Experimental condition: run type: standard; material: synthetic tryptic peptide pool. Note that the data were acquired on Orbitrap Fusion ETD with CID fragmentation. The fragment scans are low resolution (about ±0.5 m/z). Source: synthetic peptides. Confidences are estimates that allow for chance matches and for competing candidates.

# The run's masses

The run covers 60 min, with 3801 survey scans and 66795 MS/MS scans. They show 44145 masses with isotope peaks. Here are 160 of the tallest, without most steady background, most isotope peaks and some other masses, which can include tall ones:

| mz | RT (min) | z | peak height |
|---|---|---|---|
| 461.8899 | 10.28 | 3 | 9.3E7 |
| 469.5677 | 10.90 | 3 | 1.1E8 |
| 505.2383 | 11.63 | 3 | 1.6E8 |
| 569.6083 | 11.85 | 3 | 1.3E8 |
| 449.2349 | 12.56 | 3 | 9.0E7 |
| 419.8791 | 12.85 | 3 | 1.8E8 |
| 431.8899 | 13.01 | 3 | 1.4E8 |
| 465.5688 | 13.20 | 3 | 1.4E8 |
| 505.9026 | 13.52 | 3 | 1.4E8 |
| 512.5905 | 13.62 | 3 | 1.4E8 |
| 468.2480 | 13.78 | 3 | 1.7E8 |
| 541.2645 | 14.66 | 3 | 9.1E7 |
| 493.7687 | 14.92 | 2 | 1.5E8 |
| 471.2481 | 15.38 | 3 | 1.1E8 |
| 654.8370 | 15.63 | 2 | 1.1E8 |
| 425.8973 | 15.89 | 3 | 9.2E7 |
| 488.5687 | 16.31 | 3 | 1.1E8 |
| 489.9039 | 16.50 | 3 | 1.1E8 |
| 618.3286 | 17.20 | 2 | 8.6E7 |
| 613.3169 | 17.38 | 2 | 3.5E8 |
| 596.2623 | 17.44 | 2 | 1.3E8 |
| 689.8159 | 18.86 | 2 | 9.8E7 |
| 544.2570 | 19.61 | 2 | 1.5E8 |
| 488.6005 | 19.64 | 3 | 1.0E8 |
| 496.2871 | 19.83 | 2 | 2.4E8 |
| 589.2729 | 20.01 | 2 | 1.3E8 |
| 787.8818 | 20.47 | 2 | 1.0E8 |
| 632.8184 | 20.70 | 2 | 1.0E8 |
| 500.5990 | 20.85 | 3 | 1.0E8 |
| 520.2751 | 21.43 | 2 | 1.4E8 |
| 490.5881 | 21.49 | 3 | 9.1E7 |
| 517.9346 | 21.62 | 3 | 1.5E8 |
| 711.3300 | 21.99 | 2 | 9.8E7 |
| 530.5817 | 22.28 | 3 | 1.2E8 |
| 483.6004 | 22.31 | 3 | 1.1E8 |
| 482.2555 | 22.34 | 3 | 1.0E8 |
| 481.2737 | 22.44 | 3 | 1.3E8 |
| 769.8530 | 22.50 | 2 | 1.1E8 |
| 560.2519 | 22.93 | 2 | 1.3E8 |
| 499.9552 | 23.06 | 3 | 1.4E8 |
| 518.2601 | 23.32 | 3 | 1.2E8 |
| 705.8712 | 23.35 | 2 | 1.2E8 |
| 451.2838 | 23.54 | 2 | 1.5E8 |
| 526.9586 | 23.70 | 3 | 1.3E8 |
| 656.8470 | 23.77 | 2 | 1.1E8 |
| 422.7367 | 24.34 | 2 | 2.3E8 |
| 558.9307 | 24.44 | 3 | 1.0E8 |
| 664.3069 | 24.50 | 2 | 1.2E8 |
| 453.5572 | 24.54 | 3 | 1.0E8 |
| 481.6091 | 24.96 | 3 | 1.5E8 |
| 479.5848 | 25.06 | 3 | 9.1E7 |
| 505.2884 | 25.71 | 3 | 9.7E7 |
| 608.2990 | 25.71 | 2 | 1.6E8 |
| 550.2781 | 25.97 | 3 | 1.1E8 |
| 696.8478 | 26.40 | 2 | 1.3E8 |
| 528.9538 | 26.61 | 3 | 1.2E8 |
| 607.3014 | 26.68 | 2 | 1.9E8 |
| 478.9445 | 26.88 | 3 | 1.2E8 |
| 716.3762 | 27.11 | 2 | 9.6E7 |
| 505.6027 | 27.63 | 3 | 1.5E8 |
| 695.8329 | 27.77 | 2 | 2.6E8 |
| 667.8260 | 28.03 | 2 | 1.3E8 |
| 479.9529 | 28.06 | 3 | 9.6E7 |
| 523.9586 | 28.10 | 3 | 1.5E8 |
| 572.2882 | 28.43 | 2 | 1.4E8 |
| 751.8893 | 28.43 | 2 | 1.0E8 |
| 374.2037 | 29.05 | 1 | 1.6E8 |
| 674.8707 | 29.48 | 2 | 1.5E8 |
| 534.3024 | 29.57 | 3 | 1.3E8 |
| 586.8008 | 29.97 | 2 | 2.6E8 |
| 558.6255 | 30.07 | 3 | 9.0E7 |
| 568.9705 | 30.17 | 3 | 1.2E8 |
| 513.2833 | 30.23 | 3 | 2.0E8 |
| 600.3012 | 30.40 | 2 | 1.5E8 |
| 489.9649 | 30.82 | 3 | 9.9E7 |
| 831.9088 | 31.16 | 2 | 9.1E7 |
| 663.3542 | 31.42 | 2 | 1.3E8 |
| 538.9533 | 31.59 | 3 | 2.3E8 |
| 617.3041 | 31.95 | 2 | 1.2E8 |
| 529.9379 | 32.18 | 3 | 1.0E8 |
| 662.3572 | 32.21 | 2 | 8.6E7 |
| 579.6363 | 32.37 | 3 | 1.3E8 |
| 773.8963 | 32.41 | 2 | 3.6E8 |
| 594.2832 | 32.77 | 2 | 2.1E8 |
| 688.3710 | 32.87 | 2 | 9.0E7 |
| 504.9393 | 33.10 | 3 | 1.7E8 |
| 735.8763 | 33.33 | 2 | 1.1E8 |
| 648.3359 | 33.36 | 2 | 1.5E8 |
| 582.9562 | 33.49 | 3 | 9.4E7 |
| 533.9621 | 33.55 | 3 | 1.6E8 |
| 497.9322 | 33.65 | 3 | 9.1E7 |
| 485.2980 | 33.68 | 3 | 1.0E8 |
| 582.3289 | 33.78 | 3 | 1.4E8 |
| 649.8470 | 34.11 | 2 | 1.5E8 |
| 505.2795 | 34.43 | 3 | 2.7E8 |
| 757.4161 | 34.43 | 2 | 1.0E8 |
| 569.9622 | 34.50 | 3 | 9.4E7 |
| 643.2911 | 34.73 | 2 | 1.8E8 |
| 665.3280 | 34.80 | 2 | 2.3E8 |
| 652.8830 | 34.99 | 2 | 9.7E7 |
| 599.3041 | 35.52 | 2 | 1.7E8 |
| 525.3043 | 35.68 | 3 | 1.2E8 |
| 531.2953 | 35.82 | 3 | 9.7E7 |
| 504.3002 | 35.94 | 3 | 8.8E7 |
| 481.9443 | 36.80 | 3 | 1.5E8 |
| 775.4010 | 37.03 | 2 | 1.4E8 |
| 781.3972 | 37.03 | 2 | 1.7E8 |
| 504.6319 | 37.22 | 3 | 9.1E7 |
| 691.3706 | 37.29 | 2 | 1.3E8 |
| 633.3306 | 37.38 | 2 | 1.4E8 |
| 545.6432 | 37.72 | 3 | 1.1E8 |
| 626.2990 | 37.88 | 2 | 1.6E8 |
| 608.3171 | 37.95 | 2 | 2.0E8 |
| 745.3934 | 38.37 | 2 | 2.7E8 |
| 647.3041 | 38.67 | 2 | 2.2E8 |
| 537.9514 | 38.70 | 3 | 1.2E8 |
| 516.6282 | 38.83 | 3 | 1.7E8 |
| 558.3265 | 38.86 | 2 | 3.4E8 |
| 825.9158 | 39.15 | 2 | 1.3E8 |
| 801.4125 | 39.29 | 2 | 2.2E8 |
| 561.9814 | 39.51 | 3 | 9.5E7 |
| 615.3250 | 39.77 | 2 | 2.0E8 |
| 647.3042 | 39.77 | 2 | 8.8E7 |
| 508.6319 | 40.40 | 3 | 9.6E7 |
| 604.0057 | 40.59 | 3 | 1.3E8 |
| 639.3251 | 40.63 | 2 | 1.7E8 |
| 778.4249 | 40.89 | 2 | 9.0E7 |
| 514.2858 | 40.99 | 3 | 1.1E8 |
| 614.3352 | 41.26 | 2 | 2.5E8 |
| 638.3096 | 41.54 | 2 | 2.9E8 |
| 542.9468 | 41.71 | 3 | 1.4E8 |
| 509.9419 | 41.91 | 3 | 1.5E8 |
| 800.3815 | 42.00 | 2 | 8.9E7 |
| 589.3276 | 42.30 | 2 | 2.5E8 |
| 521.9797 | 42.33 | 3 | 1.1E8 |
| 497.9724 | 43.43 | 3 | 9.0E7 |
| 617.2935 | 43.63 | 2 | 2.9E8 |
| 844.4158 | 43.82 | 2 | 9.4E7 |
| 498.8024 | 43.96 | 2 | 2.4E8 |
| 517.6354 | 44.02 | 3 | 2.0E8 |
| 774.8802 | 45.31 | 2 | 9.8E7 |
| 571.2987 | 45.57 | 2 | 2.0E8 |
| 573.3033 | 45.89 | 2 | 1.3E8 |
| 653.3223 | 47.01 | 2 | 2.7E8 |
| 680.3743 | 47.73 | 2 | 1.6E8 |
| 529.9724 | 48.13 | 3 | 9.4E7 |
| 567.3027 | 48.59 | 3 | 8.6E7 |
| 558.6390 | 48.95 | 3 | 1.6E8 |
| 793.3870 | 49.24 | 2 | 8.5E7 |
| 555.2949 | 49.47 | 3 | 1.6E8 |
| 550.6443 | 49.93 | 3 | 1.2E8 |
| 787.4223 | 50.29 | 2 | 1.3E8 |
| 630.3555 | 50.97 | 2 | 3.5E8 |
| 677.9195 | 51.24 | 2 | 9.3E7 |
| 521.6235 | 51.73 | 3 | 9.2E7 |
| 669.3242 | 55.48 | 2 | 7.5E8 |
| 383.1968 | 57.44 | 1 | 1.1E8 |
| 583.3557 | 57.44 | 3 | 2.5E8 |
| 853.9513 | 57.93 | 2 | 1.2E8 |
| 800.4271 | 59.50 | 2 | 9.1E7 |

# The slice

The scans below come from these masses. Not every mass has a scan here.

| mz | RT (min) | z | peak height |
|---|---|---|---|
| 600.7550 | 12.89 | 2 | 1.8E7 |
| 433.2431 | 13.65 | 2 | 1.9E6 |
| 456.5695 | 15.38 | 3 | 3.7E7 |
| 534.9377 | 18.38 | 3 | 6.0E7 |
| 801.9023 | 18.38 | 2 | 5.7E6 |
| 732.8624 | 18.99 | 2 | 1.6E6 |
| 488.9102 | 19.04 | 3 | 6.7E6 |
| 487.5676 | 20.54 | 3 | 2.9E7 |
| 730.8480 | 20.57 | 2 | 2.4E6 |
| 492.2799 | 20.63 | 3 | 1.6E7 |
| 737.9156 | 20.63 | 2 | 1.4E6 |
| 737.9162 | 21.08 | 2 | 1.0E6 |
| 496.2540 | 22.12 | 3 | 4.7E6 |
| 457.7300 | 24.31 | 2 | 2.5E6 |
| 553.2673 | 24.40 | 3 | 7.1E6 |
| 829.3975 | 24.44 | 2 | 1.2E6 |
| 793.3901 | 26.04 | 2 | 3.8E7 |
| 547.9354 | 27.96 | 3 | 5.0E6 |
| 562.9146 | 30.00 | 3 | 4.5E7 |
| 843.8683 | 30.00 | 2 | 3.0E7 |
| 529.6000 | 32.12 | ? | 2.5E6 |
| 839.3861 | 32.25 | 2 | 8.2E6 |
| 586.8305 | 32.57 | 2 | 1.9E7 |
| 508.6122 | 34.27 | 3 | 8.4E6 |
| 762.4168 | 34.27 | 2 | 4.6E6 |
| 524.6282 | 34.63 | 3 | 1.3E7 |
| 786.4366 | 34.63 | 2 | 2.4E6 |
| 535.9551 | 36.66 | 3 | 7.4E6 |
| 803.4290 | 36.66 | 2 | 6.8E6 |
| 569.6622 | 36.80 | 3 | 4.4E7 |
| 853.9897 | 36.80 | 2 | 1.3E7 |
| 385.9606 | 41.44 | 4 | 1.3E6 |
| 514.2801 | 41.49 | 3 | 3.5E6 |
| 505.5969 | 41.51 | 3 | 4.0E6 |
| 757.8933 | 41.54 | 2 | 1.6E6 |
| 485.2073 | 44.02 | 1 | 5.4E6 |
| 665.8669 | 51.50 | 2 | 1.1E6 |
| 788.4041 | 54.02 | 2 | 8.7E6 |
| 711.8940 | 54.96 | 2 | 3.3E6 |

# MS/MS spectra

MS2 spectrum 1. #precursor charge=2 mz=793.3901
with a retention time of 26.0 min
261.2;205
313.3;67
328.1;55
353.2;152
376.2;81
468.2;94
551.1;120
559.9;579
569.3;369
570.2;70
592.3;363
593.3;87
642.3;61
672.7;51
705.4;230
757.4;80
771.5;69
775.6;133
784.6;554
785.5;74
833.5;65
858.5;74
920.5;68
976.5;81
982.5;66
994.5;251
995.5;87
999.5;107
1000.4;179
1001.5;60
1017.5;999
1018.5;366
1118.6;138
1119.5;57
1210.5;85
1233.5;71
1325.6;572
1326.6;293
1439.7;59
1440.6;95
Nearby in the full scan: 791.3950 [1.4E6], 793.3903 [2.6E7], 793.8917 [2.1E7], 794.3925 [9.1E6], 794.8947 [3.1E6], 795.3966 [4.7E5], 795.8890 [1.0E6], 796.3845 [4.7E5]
Explained peaks:
261.2 y2
353.2 b3
376.2 y3
468.2 b4
551.1 b5-18 or y10-18(2+)
559.9 y10(2+)
569.3 b5
570.2 b5 isotope
592.3 y5
593.3 y5 isotope
705.4 y6
784.6 precursor-18(2+)
833.5 y7
920.5 y8
976.5 b9-18
994.5 b9
995.5 b9 isotope
999.5 y9-18
1000.4 y9-17
1001.5 y9-17 isotope
1017.5 y9
1018.5 y9 isotope
1118.6 y10
1119.5 y10 isotope
1210.5 b11
1233.5 y11
1325.6 b12
1326.6 b12 isotope
1439.7 b13
Best hit: [Gln->pyro-Glu]-QLQDTPSKISEDNK [almost certain]

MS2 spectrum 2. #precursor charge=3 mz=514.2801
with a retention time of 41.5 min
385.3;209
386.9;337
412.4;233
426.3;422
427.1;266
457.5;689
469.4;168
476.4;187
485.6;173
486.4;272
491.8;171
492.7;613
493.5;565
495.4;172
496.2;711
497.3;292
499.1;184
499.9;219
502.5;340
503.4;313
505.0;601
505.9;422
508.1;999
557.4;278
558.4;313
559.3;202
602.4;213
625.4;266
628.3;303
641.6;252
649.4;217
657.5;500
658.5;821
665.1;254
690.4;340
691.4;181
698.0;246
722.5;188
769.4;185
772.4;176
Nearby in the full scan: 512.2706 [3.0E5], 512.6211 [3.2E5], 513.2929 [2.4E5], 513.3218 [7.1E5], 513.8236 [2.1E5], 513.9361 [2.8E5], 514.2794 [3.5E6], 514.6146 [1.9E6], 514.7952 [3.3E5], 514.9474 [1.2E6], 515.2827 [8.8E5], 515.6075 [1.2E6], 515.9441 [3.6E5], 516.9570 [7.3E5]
Explained peaks:
385.3 b7(2+)
386.9 y6(2+)
426.3 b4
492.7 y8(2+)
557.4 b5
558.4 y9(2+)
625.4 y5
641.6 b11(2+)
658.5 y11(2+)
698.0 b12(2+)
722.5 y12(2+)
769.4 b7
772.4 y6
Best hit: PKISMPDFDLHLK [almost certain]

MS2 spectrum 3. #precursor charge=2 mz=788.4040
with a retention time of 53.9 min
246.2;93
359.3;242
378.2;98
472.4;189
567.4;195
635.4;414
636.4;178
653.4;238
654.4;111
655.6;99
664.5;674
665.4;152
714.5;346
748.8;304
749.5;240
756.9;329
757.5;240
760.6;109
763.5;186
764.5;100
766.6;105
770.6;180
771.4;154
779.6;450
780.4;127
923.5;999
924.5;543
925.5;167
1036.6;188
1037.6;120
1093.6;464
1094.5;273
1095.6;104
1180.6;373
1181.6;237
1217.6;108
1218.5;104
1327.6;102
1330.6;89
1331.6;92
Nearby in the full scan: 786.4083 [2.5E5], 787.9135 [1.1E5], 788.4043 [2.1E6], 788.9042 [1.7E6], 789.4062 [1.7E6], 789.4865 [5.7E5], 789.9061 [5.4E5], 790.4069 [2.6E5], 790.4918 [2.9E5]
Explained peaks:
246.2 y2
359.3 y3
378.2 b3-18
472.4 y4
635.4 y5
636.4 y5 isotope
653.4 b6
654.4 b6 isotope
664.5 y11(2+)
763.5 y6
764.5 y6 isotope
779.6 precursor-18(2+)
923.5 y7
924.5 y7 isotope
1036.6 y8
1037.6 y8 isotope
1093.6 y9
1094.5 y9 isotope
1180.6 y10
1181.6 y10 isotope
1217.6 b10
1218.5 b10 isotope
1327.6 y11
1330.6 b11
1331.6 b11 isotope
Best hit: FTFSGIC[Carbamidomethyl]QYLLAR [almost certain]

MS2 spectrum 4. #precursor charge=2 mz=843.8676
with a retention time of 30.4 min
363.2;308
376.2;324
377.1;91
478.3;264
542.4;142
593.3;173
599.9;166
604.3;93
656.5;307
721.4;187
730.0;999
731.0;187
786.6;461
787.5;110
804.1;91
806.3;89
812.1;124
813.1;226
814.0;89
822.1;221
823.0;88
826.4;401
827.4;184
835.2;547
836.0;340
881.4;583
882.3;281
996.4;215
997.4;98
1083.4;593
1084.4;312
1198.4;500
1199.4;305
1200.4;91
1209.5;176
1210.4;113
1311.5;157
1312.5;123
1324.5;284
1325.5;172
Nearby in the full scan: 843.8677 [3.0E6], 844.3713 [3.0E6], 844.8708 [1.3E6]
Explained peaks:
363.2 y3
376.2 b3
377.1 b3 isotope
478.3 y4
542.4 y9(2+)
593.3 y5
599.9 y10(2+)
604.3 b5
656.5 y11(2+)
721.4 y6
730.0 y12(2+)
786.6 y13(2+)
806.3 b7
835.2 precursor-18(2+)
881.4 y7
882.3 y7 isotope
996.4 y8
997.4 y8 isotope
1083.4 y9
1084.4 y9 isotope
1198.4 y10
1199.4 y10 isotope
1209.5 b10
1210.4 b10 isotope
1311.5 y11
1312.5 y11 isotope
1324.5 b11
1325.5 b11 isotope
Best hit: DIFLDSDC[Carbamidomethyl]KDDTSR [almost certain]

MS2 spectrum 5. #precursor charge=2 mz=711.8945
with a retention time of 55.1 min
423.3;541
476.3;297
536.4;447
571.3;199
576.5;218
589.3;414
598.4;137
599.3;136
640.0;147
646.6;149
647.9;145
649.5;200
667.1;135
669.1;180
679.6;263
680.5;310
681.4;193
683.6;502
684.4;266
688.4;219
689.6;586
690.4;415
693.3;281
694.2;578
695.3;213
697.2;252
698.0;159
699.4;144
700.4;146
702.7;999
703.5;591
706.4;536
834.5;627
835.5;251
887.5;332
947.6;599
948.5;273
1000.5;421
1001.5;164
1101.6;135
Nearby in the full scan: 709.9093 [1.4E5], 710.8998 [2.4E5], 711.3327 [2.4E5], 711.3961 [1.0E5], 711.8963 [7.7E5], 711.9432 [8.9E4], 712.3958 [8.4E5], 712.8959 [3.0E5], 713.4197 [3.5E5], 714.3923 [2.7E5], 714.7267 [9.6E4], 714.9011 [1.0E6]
Explained peaks:
423.3 y3
476.3 b5
536.4 y4
571.3 b6-18
589.3 b6
640.0 y11(2+)
649.5 y5
688.4 y6-18
699.4 b7-18
700.4 b7-17
702.7 precursor-18(2+)
706.4 y6
834.5 y7
835.5 y7 isotope
887.5 b9
947.6 y8
948.5 y8 isotope
1000.5 b10
1001.5 b10 isotope
1101.6 b11
Best hit: SGM[Oxidation]ALLQGLLTFR [almost certain]

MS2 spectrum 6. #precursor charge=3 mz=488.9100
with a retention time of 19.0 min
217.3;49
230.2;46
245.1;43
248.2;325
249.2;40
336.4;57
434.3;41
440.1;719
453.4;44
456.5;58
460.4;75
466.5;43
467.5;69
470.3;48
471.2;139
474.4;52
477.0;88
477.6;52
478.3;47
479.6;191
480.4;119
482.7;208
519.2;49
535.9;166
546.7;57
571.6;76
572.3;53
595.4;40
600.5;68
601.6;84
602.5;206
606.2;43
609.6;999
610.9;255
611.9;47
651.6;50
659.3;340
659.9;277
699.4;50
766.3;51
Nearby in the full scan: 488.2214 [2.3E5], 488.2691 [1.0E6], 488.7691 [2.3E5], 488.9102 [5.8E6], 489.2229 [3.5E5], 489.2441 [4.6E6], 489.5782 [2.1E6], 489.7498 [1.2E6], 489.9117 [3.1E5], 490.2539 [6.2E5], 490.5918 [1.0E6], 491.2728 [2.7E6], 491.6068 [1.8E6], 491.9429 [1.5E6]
Explained peaks:
245.1 b2
248.2 y2
440.1 y11(3+)
477.0 y4
482.7 y8(2+)
546.7 y9(2+)
606.2 y5
609.6 b10(2+)
610.9 y10(2+)
659.3 y11(2+)
699.4 b6
766.3 y6
Best hit: FPQKVVC[Carbamidomethyl]ENDTK [almost certain]

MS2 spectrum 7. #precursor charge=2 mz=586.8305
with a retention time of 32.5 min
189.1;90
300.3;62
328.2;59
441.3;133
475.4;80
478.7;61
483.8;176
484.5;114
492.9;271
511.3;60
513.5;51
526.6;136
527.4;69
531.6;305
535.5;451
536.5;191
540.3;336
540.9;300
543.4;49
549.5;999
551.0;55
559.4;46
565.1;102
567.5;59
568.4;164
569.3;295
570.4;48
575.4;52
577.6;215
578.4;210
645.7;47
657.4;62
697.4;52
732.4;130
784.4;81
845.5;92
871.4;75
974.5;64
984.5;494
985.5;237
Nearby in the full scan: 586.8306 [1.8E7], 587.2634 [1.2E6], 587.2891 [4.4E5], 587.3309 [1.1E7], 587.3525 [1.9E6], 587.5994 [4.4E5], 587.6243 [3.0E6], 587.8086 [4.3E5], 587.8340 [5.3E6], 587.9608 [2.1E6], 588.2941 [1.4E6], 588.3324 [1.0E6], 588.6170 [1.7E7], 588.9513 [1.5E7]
Explained peaks:
189.1 y2
300.3 a3
328.2 b3
441.3 b4
492.9 b9(2+)
549.5 b10(2+)
569.3 b5
570.4 b5 isotope
577.6 precursor-18(2+)
697.4 b6
732.4 y7
784.4 b7
845.5 y8
871.4 b8
974.5 y9
984.5 b9
985.5 b9 isotope
Best hit: TPELKQSSLLG [almost certain]

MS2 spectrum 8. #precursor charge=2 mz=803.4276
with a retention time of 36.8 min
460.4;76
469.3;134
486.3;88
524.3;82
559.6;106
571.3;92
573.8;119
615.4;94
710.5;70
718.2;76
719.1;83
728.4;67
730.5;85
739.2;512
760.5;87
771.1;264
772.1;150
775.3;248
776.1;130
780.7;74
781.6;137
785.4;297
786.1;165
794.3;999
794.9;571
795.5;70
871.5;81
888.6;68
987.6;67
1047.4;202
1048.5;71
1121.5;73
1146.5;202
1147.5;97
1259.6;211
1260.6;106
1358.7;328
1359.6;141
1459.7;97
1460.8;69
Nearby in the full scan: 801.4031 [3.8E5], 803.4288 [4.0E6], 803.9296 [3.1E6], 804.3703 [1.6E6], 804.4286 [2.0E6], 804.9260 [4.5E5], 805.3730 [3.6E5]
Explained peaks:
460.4 y4
486.3 a4
524.3 b9(2+)
559.6 y5
571.3 b5
573.8 b10(2+)
718.2 b6
739.2 y13(2+)
794.3 precursor-18(2+)
871.5 y8-17
888.6 y8
1047.4 b9
1048.5 b9 isotope
1146.5 b10
1147.5 b10 isotope
1259.6 b11
1260.6 b11 isotope
1358.7 b12
1359.6 b12 isotope
1459.7 b13
1460.8 b13 isotope
Best hit: EREVGFAEEVLVTK [almost certain]

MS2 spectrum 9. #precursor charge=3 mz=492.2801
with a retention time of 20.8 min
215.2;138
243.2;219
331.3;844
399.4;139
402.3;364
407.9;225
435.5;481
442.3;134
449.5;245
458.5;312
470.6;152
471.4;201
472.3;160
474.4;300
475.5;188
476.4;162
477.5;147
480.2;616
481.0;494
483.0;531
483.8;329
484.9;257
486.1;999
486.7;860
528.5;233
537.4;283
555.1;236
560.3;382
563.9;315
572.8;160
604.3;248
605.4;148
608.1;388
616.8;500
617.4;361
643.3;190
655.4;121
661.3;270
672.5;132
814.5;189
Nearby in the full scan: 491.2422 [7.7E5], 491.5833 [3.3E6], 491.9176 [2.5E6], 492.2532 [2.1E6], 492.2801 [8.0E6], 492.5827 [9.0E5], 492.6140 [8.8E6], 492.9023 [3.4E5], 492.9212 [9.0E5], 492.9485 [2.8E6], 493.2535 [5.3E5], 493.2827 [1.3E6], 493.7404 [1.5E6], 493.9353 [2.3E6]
Explained peaks:
215.2 a2
243.2 b2
331.3 y7(2+) or y3
402.3 y4
407.9 b7(2+)
449.5 b8-18(2+)
458.5 b8(2+)
528.5 b10-18(2+)
537.4 b10(2+)
560.3 y6
563.9 b11-18(2+)
572.8 b11(2+)
616.8 y12(2+)
661.3 y7
672.5 y13-18(2+)
814.5 b7
Best hit: IEQKTTLTASAGVR [highly likely]

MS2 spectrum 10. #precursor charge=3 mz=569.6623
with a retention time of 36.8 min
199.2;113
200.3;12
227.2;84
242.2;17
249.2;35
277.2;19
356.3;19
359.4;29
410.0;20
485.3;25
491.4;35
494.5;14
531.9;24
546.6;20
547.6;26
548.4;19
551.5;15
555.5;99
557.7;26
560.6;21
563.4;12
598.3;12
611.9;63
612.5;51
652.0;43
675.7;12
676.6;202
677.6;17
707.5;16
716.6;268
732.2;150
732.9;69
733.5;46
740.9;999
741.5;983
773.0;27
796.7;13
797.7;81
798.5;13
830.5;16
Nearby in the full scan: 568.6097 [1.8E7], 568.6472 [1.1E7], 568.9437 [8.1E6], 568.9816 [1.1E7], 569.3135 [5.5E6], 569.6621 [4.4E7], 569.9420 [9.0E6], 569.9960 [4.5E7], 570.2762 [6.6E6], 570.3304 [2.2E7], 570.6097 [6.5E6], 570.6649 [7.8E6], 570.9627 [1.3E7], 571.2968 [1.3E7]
Explained peaks:
199.2 a2
227.2 b2
359.4 y6(2+)
410.0 y7(2+)
485.3 b4
491.4 y8(2+)
555.5 y9(2+)
611.9 y10(2+)
676.6 y11(2+)
732.2 y12-18(2+) or y12-17(2+)
740.9 y12(2+)
797.7 y13(2+)
Best hit: LIEEIQYTSIKTIR [almost certain]

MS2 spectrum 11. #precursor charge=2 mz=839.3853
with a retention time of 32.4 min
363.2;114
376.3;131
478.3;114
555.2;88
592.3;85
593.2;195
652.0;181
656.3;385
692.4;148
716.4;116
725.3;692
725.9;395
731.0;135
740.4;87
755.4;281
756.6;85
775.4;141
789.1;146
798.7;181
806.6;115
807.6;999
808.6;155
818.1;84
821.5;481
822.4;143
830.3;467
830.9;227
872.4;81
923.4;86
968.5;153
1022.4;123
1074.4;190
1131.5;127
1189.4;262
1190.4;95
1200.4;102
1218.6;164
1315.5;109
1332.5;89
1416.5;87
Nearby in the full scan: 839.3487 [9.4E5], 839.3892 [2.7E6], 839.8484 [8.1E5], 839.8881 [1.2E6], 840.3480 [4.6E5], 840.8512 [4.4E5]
Explained peaks:
555.2 y4
656.3 y5
692.4 b6-18
740.4 y12(2+)
755.4 y6
756.6 y6 isotope
789.1 y13(2+)
830.3 precursor-18(2+)
923.4 b8
968.5 y8
1022.4 b9
1131.5 y9
1218.6 y10
1315.5 y11-17
1332.5 y11
Best hit: TPFNSYNVVTC[Carbamidomethyl]TM[Oxidation]K [almost certain]

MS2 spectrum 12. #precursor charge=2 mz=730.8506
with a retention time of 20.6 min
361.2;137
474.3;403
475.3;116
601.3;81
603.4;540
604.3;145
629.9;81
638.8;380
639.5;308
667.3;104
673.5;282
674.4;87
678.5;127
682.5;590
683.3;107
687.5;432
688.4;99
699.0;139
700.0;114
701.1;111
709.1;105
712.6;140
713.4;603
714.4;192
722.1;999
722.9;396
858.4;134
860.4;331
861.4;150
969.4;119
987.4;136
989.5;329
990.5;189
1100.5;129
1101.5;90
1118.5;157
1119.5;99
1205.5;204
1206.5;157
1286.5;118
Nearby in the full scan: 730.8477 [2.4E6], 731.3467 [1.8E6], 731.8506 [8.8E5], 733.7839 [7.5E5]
Explained peaks:
361.2 y3
474.3 y4
475.3 y4 isotope
601.3 b6
603.4 y5
604.3 y5 isotope
629.9 y11-18(2+)
638.8 y11(2+)
673.5 y12-18(2+)
682.5 y12(2+)
722.1 precursor-18(2+)
858.4 b8
860.4 y7
861.4 y7 isotope
969.4 b9-18
987.4 b9
989.5 y8
990.5 y8 isotope
1100.5 b10
1118.5 y9
1119.5 y9 isotope
1205.5 y10
1206.5 y10 isotope
1286.5 b12
Best hit: PSASEEEKELGER [almost certain]

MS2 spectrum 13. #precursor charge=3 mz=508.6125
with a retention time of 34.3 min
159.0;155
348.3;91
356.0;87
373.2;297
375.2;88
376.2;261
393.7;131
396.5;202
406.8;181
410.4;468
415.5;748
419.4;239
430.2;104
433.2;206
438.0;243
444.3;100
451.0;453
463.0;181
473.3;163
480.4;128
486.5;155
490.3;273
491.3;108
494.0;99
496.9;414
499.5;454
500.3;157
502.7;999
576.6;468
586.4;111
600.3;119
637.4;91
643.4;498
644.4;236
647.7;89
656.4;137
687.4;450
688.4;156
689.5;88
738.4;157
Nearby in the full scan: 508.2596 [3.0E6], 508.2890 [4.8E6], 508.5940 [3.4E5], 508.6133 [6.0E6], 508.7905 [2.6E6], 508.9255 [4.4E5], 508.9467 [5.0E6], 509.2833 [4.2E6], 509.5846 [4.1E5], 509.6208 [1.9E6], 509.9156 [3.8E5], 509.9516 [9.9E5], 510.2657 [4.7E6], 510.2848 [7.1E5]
Explained peaks:
373.2 y3
393.7 y7(2+)
410.4 b7-18(2+)
419.4 b7(2+)
433.2 b3
444.3 y8(2+)
463.0 b8(2+)
490.3 b4
491.3 b4 isotope
502.7 precursor-18(3+)
576.6 b10(2+)
600.3 y5
637.4 b5
687.4 y6
688.4 y6 isotope
738.4 b6
Best hit: RLYGFTVSNIPEK [almost certain]

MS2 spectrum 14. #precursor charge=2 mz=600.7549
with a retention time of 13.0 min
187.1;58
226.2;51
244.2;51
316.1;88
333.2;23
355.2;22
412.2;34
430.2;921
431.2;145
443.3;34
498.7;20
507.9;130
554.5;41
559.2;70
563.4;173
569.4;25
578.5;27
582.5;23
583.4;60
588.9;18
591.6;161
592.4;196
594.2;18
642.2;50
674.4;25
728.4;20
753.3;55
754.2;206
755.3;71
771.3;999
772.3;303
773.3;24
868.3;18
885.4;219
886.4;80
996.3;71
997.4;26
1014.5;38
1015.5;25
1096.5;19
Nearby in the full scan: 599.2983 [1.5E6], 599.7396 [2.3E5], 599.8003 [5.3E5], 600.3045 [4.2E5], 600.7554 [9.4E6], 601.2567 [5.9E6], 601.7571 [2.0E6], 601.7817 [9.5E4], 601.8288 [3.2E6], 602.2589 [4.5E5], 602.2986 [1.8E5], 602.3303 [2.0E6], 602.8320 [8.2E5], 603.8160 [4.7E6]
Explained peaks:
316.1 b3
333.2 y3
430.2 y4
431.2 y4 isotope
443.3 y8(2+)
507.9 y9(2+)
559.2 y5
563.4 b10(2+)
591.6 precursor-18(2+)
642.2 b6
674.4 y6
754.2 b7-17
755.3 b7-17 isotope
771.3 y7 or b7
885.4 y8
886.4 y8 isotope
1014.5 y9
1015.5 y9 isotope
Best hit: DAENPDEPKEG [almost certain]

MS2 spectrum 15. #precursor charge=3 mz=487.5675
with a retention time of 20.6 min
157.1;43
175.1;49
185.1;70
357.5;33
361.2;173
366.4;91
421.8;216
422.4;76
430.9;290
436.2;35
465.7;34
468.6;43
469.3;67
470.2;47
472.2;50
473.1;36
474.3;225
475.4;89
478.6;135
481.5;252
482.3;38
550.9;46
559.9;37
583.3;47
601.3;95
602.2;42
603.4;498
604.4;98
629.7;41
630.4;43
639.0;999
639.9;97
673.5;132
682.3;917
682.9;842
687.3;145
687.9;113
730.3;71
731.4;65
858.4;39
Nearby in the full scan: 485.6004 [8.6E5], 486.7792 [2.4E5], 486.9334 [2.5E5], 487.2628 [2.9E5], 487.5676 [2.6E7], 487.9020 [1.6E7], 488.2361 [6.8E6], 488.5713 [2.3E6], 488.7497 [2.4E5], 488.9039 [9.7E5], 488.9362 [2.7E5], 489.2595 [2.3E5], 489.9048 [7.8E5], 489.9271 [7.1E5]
The same neutral mass as scan 12, in a different charge state and at about the same time. The peaks in common include scan 12's b6, b8, y3, y4, y11(2+) and y12(2+).
Explained peaks:
175.1 y1
185.1 b2
361.2 y3
366.4 y6(2+)
430.9 y7(2+)
472.2 b5
474.3 y4
475.4 y4 isotope
481.5 precursor-18(3+)
559.9 y9(2+)
583.3 b6-18
601.3 b6
602.2 b6 isotope
603.4 y5 or y10(2+)
639.0 y11(2+)
673.5 y12-18(2+)
682.3 y12(2+)
730.3 b7
858.4 b8
Best hit: PSASEEEKELGER [almost certain]

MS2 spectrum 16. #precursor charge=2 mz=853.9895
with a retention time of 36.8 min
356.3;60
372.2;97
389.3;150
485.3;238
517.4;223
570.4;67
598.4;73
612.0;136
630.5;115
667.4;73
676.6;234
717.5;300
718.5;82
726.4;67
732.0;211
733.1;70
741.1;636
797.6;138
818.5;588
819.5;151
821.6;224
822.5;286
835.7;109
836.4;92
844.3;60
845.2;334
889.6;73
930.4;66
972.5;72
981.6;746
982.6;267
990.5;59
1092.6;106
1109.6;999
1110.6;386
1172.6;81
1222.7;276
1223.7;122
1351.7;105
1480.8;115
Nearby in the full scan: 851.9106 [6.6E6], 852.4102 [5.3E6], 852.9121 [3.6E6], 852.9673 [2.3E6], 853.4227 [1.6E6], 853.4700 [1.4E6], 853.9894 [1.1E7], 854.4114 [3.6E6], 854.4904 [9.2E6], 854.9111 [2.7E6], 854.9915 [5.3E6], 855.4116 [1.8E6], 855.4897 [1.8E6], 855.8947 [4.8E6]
The same neutral mass as scan 10, in a different charge state and at about the same time. Shared peaks include that scan's b4, y10(2+), y11(2+), y12(2+) and y13(2+).
Explained peaks:
356.3 b3
372.2 y3-17
389.3 y3
485.3 b4
517.4 y4
570.4 a5
598.4 b5
612.0 y10(2+)
630.5 y5
667.4 y11-18(2+)
676.6 y11(2+)
717.5 y6
718.5 y6 isotope
726.4 b6
732.0 y12-18(2+)
741.1 y12(2+)
797.6 y13(2+)
818.5 y7
819.5 y7 isotope
845.2 precursor-18(2+)
889.6 b7
972.5 b8-18
981.6 y8
982.6 y8 isotope
990.5 b8
1092.6 y9-17
1109.6 y9
1110.6 y9 isotope
1172.6 b10-18
1222.7 y10
1223.7 y10 isotope
1351.7 y11
1480.8 y12
Best hit: LIEEIQYTSIKTIR [almost certain]

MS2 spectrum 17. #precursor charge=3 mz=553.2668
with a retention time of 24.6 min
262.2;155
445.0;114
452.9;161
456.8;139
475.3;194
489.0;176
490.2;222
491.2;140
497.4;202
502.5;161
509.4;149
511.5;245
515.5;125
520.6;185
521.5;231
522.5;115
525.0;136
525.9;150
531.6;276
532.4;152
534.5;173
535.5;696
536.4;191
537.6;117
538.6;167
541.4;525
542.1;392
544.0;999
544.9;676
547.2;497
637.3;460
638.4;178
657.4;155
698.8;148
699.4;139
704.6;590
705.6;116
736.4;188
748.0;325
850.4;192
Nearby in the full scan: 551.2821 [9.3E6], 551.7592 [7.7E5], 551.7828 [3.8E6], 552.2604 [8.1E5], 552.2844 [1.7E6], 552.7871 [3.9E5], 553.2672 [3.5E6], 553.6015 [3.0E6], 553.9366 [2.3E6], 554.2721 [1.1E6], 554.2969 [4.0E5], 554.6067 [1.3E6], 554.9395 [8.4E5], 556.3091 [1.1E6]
Explained peaks:
262.2 y2
452.9 b8-18(2+)
490.2 y4
511.5 b9(2+)
547.2 precursor-18(3+)
637.3 y5
638.4 y5 isotope
698.8 b12(2+)
704.6 y12(2+)
736.4 y6
748.0 y13(2+)
850.4 y7
Best hit: YSLRNSSNVM[Oxidation]LDDK [almost certain]

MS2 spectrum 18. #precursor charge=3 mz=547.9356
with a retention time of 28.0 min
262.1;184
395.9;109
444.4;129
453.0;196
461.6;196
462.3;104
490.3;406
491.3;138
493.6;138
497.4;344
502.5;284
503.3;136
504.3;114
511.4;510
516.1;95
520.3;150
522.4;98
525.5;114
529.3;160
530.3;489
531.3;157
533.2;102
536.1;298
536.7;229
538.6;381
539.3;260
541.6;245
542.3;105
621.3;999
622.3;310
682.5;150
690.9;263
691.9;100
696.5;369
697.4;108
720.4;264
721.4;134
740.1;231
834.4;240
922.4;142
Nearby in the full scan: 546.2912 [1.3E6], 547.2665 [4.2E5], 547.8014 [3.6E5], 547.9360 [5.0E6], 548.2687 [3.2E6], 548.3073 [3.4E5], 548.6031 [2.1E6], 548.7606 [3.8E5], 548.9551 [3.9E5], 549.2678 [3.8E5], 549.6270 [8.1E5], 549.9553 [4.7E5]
Relative to scan 17, the neutral mass is about 15.99 Da lighter. Shared peaks include that scan's b9(2+), y2 and y4. Shifted by that mass, divided by the ion's charge: scan 17's b12(2+) to 690.9, y5 to 621.3, y6 to 720.4, y7 to 834.4, y12(2+) to 696.5.
Explained peaks:
262.1 y2
395.9 b7-18(2+)
461.6 b8(2+) or y8(2+)
490.3 y4
491.3 y4 isotope
511.4 b9(2+)
520.3 b4
621.3 y5
622.3 y5 isotope
690.9 b12(2+)
696.5 y12(2+)
720.4 y6
740.1 y13(2+)
834.4 y7
922.4 b8
Best hit: YSLRNSSNVMLDDK [almost certain]

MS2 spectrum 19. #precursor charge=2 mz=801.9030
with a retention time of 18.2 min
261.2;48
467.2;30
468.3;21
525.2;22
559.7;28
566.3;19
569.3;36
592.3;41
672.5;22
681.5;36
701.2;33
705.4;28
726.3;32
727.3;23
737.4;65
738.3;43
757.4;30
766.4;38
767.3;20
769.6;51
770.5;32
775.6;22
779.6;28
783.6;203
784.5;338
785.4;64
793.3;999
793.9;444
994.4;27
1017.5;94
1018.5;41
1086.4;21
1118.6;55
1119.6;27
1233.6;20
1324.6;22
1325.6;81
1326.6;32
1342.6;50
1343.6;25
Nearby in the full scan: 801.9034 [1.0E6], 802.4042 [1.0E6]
Against scan 1, the neutral mass is about 17.03 Da heavier. The peaks in common include that scan's y2, y5, y6, y9, y10 and y11. Shifted by that mass: scan 1's b12 to 1342.6.
Explained peaks:
261.2 y2
467.2 b4-18
569.3 b5-17
592.3 y5
681.5 y12(2+)
705.4 y6
793.3 precursor-18(2+)
1017.5 y9
1018.5 y9 isotope
1118.6 y10
1119.6 y10 isotope
1233.6 y11
1324.6 b12-18
1325.6 b12-17
1326.6 b12-17 isotope
1342.6 b12
Best hit: QLQDTPSKISEDNK [almost certain]

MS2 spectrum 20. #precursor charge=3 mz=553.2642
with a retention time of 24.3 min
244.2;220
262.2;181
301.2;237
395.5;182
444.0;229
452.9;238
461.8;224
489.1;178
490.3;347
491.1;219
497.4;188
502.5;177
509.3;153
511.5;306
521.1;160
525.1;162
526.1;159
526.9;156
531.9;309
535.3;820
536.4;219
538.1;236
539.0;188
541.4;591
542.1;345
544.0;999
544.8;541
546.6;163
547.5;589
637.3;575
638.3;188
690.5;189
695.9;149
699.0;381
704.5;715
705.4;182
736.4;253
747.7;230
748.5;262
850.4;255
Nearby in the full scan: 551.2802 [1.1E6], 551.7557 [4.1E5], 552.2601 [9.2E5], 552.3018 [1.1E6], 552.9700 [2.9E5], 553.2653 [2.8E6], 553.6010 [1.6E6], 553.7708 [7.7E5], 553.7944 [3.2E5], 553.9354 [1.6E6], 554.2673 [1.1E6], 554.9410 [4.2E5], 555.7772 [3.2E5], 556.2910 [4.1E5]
The same precursor as scan 17 and at about the same time. The peaks in common include scan 17's b9(2+), b12(2+), y2, y4, y5, y6, y7 and y12(2+).
Explained peaks:
244.2 y2-18
262.2 y2
452.9 b8-18(2+)
461.8 b8(2+)
490.3 y4
511.5 b9(2+)
547.5 precursor-18(3+)
637.3 y5
638.3 y5 isotope
699.0 b12(2+)
704.5 y12(2+)
736.4 y6
850.4 y7
Best hit: YSLRNSSNVM[Oxidation]LDDK [highly likely]

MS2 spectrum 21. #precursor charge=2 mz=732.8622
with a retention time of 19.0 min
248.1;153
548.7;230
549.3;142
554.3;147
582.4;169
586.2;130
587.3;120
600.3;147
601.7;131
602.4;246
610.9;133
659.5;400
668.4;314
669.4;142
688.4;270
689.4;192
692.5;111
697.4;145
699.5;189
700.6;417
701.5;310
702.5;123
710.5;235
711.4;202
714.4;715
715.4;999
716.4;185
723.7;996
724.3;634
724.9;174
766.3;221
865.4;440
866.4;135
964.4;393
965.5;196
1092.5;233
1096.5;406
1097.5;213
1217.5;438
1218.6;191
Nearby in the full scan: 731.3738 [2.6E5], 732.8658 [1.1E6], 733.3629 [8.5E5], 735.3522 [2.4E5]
Same neutral mass as scan 6, at another charge and at about the same time. Shared peaks include that scan's b6, y2, y6, y10(2+) and y11(2+).
Explained peaks:
248.1 y2
582.4 b5-18
600.3 b5
610.9 y10(2+)
659.5 y11(2+)
699.5 b6
723.7 precursor-18(2+)
766.3 y6
865.4 y7
866.4 y7 isotope
964.4 y8
965.5 y8 isotope
1092.5 y9
1217.5 b10
1218.6 b10 isotope
Best hit: FPQKVVC[Carbamidomethyl]ENDTK [almost certain]

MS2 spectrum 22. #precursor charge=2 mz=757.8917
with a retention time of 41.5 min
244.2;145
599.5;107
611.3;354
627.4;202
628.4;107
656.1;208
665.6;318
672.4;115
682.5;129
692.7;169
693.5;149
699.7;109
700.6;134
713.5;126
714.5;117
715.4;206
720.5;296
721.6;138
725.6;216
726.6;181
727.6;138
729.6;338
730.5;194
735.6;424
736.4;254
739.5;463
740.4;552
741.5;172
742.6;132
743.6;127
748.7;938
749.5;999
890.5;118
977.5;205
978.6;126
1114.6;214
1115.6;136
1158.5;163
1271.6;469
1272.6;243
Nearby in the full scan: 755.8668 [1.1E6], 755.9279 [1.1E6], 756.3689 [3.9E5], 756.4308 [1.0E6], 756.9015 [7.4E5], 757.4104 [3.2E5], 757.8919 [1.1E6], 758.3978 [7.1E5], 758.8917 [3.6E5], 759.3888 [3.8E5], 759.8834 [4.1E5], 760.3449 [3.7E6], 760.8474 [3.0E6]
Explained peaks:
244.2 y2
665.6 y11(2+)
748.7 precursor-18(2+)
890.5 y7
977.5 y8
978.6 y8 isotope
1114.6 y9
1115.6 y9 isotope
1158.5 b10
1271.6 b11
1272.6 b11 isotope
Best hit: NASQHSWSLFLPK [almost certain]

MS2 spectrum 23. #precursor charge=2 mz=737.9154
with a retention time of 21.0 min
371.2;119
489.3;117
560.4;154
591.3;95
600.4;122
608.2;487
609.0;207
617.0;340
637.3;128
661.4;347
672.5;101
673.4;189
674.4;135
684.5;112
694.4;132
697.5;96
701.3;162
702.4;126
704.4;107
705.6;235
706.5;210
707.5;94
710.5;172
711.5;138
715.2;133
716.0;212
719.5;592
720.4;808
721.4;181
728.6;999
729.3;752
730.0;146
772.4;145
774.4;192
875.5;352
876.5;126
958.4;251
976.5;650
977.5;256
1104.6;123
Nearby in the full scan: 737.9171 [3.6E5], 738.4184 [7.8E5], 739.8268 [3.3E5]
The same neutral mass as scan 9, at another charge and at about the same time. The peaks in common include scan 9's y6, y7 and y12(2+).
Explained peaks:
371.2 b3
489.3 y5
560.4 y6
600.4 b5
617.0 y12(2+)
661.4 y7
673.4 a6
701.3 b6
728.6 precursor-18(2+)
774.4 y8
875.5 y9
876.5 y9 isotope
976.5 y10
977.5 y10 isotope
1104.6 y11
Best hit: IEQKTTLTASAGVR [almost certain]

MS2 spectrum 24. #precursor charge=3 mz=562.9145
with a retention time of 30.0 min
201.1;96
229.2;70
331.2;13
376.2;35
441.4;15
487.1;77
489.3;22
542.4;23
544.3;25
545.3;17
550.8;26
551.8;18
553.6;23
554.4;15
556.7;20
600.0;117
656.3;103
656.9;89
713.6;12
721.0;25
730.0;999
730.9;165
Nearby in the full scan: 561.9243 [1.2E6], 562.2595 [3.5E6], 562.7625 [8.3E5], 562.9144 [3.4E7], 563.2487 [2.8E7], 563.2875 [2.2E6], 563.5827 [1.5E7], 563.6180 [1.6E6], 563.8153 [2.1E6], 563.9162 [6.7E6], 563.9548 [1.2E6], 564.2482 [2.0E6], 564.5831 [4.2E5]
Same neutral mass as scan 4, at another charge and at about the same time. The peaks in common include that scan's b3, y9(2+), y10(2+), y11(2+) and y12(2+).
Explained peaks:
201.1 a2
229.2 b2
376.2 b3
487.1 y12(3+)
489.3 b4
542.4 y9(2+)
600.0 y10(2+)
656.3 y11(2+)
721.0 y12-18(2+)
730.0 y12(2+)
Best hit: DIFLDSDC[Carbamidomethyl]KDDTSR [almost certain]

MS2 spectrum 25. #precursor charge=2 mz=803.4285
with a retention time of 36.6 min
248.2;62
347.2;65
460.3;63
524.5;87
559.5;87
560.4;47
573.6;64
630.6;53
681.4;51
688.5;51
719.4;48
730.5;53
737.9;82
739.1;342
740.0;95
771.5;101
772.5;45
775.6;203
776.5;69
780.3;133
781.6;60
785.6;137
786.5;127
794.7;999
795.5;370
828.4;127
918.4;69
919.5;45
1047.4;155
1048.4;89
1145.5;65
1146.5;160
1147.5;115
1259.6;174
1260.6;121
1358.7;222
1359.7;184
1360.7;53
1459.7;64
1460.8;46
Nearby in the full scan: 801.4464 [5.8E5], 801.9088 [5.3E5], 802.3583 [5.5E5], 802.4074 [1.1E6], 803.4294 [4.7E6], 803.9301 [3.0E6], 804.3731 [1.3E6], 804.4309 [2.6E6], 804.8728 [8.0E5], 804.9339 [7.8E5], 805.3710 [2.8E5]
The same precursor as scan 8 and at about the same time. Recurring here: that scan's b9(2+), b10, b11, b12, b13, y4, y5 and y13(2+).
Explained peaks:
248.2 y2
347.2 y3
460.3 y4
524.5 b9(2+)
559.5 y5
688.5 y6
739.1 y13(2+)
794.7 precursor-18(2+)
918.4 b8
919.5 b8 isotope
1047.4 b9
1048.4 b9 isotope
1146.5 b10
1147.5 b10 isotope
1259.6 b11
1260.6 b11 isotope
1358.7 b12
1359.7 b12 isotope
1459.7 b13
1460.8 b13 isotope
Best hit: EREVGFAEEVLVTK [almost certain]

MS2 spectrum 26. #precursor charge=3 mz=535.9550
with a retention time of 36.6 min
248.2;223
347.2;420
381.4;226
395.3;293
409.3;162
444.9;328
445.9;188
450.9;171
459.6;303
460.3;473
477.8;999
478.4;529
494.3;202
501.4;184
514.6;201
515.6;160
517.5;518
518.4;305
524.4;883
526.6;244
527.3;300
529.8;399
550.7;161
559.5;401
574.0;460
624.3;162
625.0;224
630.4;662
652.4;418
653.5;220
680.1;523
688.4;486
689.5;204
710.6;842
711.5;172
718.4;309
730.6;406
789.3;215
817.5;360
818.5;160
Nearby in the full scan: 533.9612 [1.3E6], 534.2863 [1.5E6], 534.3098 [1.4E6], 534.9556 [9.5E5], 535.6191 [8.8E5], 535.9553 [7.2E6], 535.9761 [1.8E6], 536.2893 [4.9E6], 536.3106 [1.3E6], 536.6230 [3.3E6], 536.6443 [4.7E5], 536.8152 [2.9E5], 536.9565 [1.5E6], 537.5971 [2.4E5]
Same neutral mass as scan 25, at another charge and at about the same time. The peaks in common include that scan's b9(2+), y2, y3, y4, y5 and y6.
Explained peaks:
248.2 y2
347.2 y3
395.3 b7(2+)
409.3 y7(2+)
444.9 y8(2+)
450.9 b8-18(2+)
459.6 b8(2+)
460.3 y4
524.4 b9(2+)
559.5 y5
574.0 b10(2+)
630.4 b11(2+)
680.1 b12(2+)
688.4 y6
689.5 y6 isotope
718.4 b6
730.6 b13(2+)
789.3 b7
817.5 y7
818.5 y7 isotope
Best hit: EREVGFAEEVLVTK [almost certain]

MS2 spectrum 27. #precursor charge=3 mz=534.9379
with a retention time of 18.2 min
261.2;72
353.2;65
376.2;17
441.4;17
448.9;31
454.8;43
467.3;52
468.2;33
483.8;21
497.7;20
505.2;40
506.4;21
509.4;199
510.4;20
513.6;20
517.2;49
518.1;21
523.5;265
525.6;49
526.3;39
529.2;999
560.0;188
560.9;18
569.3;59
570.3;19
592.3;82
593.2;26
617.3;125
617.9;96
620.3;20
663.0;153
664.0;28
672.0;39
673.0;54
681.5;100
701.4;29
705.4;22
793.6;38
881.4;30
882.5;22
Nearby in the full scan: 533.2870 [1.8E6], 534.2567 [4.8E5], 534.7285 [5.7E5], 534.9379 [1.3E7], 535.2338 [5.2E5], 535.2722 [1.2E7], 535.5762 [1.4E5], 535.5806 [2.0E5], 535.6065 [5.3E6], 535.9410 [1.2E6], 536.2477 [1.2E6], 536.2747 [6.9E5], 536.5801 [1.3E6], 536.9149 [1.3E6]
The same neutral mass as scan 19, in a different charge state and at about the same time. Recurring here: scan 19's y2, y5, y6 and y12(2+).
Explained peaks:
261.2 y2
376.2 y3
467.3 b4-18
505.2 y4
509.4 y9(2+)
529.2 precursor-18(3+)
560.0 y10(2+)
569.3 b5-17
570.3 b5-17 isotope
592.3 y5
593.2 y5 isotope
617.3 y11(2+)
663.0 b12-18(2+)
672.0 b12(2+)
681.5 y12(2+)
705.4 y6
Best hit: QLQDTPSKISEDNK [almost certain]

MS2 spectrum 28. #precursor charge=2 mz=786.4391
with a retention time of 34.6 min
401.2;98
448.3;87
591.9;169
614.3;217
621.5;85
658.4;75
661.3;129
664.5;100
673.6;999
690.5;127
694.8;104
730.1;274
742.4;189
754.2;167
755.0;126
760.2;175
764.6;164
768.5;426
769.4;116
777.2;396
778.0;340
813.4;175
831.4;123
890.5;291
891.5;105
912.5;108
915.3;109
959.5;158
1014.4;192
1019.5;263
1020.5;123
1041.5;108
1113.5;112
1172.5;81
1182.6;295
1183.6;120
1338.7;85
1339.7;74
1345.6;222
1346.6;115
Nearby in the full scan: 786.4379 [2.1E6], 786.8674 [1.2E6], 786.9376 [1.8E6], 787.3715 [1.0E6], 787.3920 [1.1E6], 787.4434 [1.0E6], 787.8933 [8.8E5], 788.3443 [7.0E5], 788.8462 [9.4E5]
Explained peaks:
448.3 y4
591.9 y10(2+)
673.6 y11(2+)
690.5 y6
730.1 y12(2+)
769.4 b6
777.2 precursor-18(2+)
890.5 y8
891.5 y8 isotope
1019.5 y9
1020.5 y9 isotope
1182.6 y10
1183.6 y10 isotope
1338.7 b11
1339.7 b11 isotope
1345.6 y11
1346.6 y11 isotope
Best hit: ILYYESLNKTLSK [almost certain]

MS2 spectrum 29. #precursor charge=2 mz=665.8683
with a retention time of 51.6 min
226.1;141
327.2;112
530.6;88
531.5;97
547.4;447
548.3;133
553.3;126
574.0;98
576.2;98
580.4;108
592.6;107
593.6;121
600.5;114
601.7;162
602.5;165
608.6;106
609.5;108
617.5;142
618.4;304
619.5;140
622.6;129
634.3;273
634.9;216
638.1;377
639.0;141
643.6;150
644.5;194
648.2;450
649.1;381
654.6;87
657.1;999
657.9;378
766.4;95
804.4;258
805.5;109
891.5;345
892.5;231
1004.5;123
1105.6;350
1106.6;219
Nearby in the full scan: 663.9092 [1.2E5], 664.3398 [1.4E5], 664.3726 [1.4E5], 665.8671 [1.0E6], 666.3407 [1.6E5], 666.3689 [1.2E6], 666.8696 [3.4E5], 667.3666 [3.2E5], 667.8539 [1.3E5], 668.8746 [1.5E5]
Explained peaks:
226.1 b2
327.2 b3
547.4 y4
548.3 y4 isotope
553.3 y9(2+)
617.5 y10(2+)
618.4 y5
619.5 y5 isotope
657.1 precursor-18(2+)
766.4 b7-18
804.4 y6
805.5 y6 isotope
891.5 y7
892.5 y7 isotope
1004.5 y8
1105.6 y9
1106.6 y9 isotope
Best hit: PQTLSWAPRFK [almost certain]

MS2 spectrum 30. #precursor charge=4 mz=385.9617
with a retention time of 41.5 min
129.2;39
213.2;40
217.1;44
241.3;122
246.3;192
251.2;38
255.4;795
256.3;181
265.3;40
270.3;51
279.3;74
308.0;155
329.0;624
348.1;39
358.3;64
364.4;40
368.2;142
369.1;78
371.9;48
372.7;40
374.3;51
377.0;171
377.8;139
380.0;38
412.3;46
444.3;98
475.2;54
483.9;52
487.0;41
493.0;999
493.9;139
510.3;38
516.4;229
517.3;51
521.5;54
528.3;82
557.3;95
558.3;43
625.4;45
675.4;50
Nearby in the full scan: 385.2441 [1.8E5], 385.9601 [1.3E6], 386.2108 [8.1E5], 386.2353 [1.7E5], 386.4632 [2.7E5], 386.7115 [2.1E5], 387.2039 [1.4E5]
The same neutral mass as scan 2, in a different charge state and at about the same time. Recurring here: that scan's b5, y5 and y8(2+).
Explained peaks:
129.2 y1-18
329.0 y8(3+)
444.3 y7(2+)
493.0 y8(2+)
510.3 y4
516.4 b9(2+)
557.3 b5
625.4 y5
Best hit: PKISMPDFDLHLK [more likely than not]

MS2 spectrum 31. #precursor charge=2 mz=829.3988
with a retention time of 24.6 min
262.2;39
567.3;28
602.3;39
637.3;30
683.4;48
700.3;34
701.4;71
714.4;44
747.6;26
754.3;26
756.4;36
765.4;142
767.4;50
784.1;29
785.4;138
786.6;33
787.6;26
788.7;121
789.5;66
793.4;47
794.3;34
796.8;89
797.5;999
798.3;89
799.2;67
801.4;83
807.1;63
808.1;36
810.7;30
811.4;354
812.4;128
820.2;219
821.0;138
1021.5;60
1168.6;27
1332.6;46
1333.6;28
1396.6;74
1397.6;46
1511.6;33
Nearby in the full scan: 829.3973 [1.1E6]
Explained peaks:
262.2 y2
637.3 y5
756.4 b13(2+)
820.2 precursor-18(2+)
1021.5 b9
1168.6 b10
1396.6 b12
1397.6 b12 isotope
1511.6 b13
Best hit: YSLRNSSNVM[Oxidation]LDDK [highly likely]

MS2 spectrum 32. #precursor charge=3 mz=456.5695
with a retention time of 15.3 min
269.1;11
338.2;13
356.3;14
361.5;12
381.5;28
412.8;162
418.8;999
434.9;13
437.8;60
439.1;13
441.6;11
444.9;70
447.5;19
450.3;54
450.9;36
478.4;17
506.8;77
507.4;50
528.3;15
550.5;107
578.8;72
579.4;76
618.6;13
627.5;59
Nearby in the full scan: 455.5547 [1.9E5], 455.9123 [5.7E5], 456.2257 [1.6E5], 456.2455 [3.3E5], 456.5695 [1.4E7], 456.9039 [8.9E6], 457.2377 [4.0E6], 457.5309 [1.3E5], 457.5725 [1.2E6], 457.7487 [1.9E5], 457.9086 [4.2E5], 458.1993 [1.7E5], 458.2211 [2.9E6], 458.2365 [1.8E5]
Explained peaks:
412.8 y12-18(3+) or b6
418.8 y12(3+)
550.5 y10(2+)
578.8 y11(2+)
627.5 y12(2+)
Best hit: GGPGSGGHGPLRYR [almost certain]

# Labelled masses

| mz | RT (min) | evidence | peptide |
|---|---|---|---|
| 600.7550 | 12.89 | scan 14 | DAENPDEPKEG |
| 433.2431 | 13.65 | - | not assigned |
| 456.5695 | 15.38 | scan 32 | GGPGSGGHGPLRYR |
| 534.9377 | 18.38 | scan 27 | QLQDTPSKISEDNK |
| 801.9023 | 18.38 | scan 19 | QLQDTPSKISEDNK |
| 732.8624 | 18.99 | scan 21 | FPQKVVC[Carbamidomethyl]ENDTK |
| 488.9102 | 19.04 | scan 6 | FPQKVVC[Carbamidomethyl]ENDTK |
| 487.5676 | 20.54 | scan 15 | PSASEEEKELGER |
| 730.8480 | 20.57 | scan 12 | PSASEEEKELGER |
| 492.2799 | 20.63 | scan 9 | IEQKTTLTASAGVR |
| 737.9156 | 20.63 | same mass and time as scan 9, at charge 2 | IEQKTTLTASAGVR |
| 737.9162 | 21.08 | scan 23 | IEQKTTLTASAGVR |
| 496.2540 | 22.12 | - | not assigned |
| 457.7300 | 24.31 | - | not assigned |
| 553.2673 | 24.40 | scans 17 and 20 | YSLRNSSNVM[Oxidation]LDDK |
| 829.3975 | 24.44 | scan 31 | YSLRNSSNVM[Oxidation]LDDK |
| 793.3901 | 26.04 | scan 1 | [Gln->pyro-Glu]-QLQDTPSKISEDNK |
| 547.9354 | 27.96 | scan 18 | YSLRNSSNVMLDDK |
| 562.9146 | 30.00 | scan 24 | DIFLDSDC[Carbamidomethyl]KDDTSR |
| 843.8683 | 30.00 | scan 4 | DIFLDSDC[Carbamidomethyl]KDDTSR |
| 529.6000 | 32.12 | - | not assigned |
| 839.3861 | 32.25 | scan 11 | TPFNSYNVVTC[Carbamidomethyl]TM[Oxidation]K |
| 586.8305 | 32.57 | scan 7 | TPELKQSSLLG |
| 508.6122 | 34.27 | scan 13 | RLYGFTVSNIPEK |
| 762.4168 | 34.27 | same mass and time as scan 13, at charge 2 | RLYGFTVSNIPEK |
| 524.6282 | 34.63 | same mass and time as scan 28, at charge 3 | ILYYESLNKTLSK |
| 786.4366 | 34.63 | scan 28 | ILYYESLNKTLSK |
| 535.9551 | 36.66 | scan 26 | EREVGFAEEVLVTK |
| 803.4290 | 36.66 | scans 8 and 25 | EREVGFAEEVLVTK |
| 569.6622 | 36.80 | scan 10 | LIEEIQYTSIKTIR |
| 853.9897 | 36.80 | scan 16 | LIEEIQYTSIKTIR |
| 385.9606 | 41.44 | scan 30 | PKISMPDFDLHLK (uncertain) |
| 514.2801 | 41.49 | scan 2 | PKISMPDFDLHLK |
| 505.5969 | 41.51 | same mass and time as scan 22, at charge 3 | NASQHSWSLFLPK |
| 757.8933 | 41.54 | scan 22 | NASQHSWSLFLPK |
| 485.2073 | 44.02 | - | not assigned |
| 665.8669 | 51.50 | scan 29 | PQTLSWAPRFK |
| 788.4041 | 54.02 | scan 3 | FTFSGIC[Carbamidomethyl]QYLLAR |
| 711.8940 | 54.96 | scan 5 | SGM[Oxidation]ALLQGLLTFR |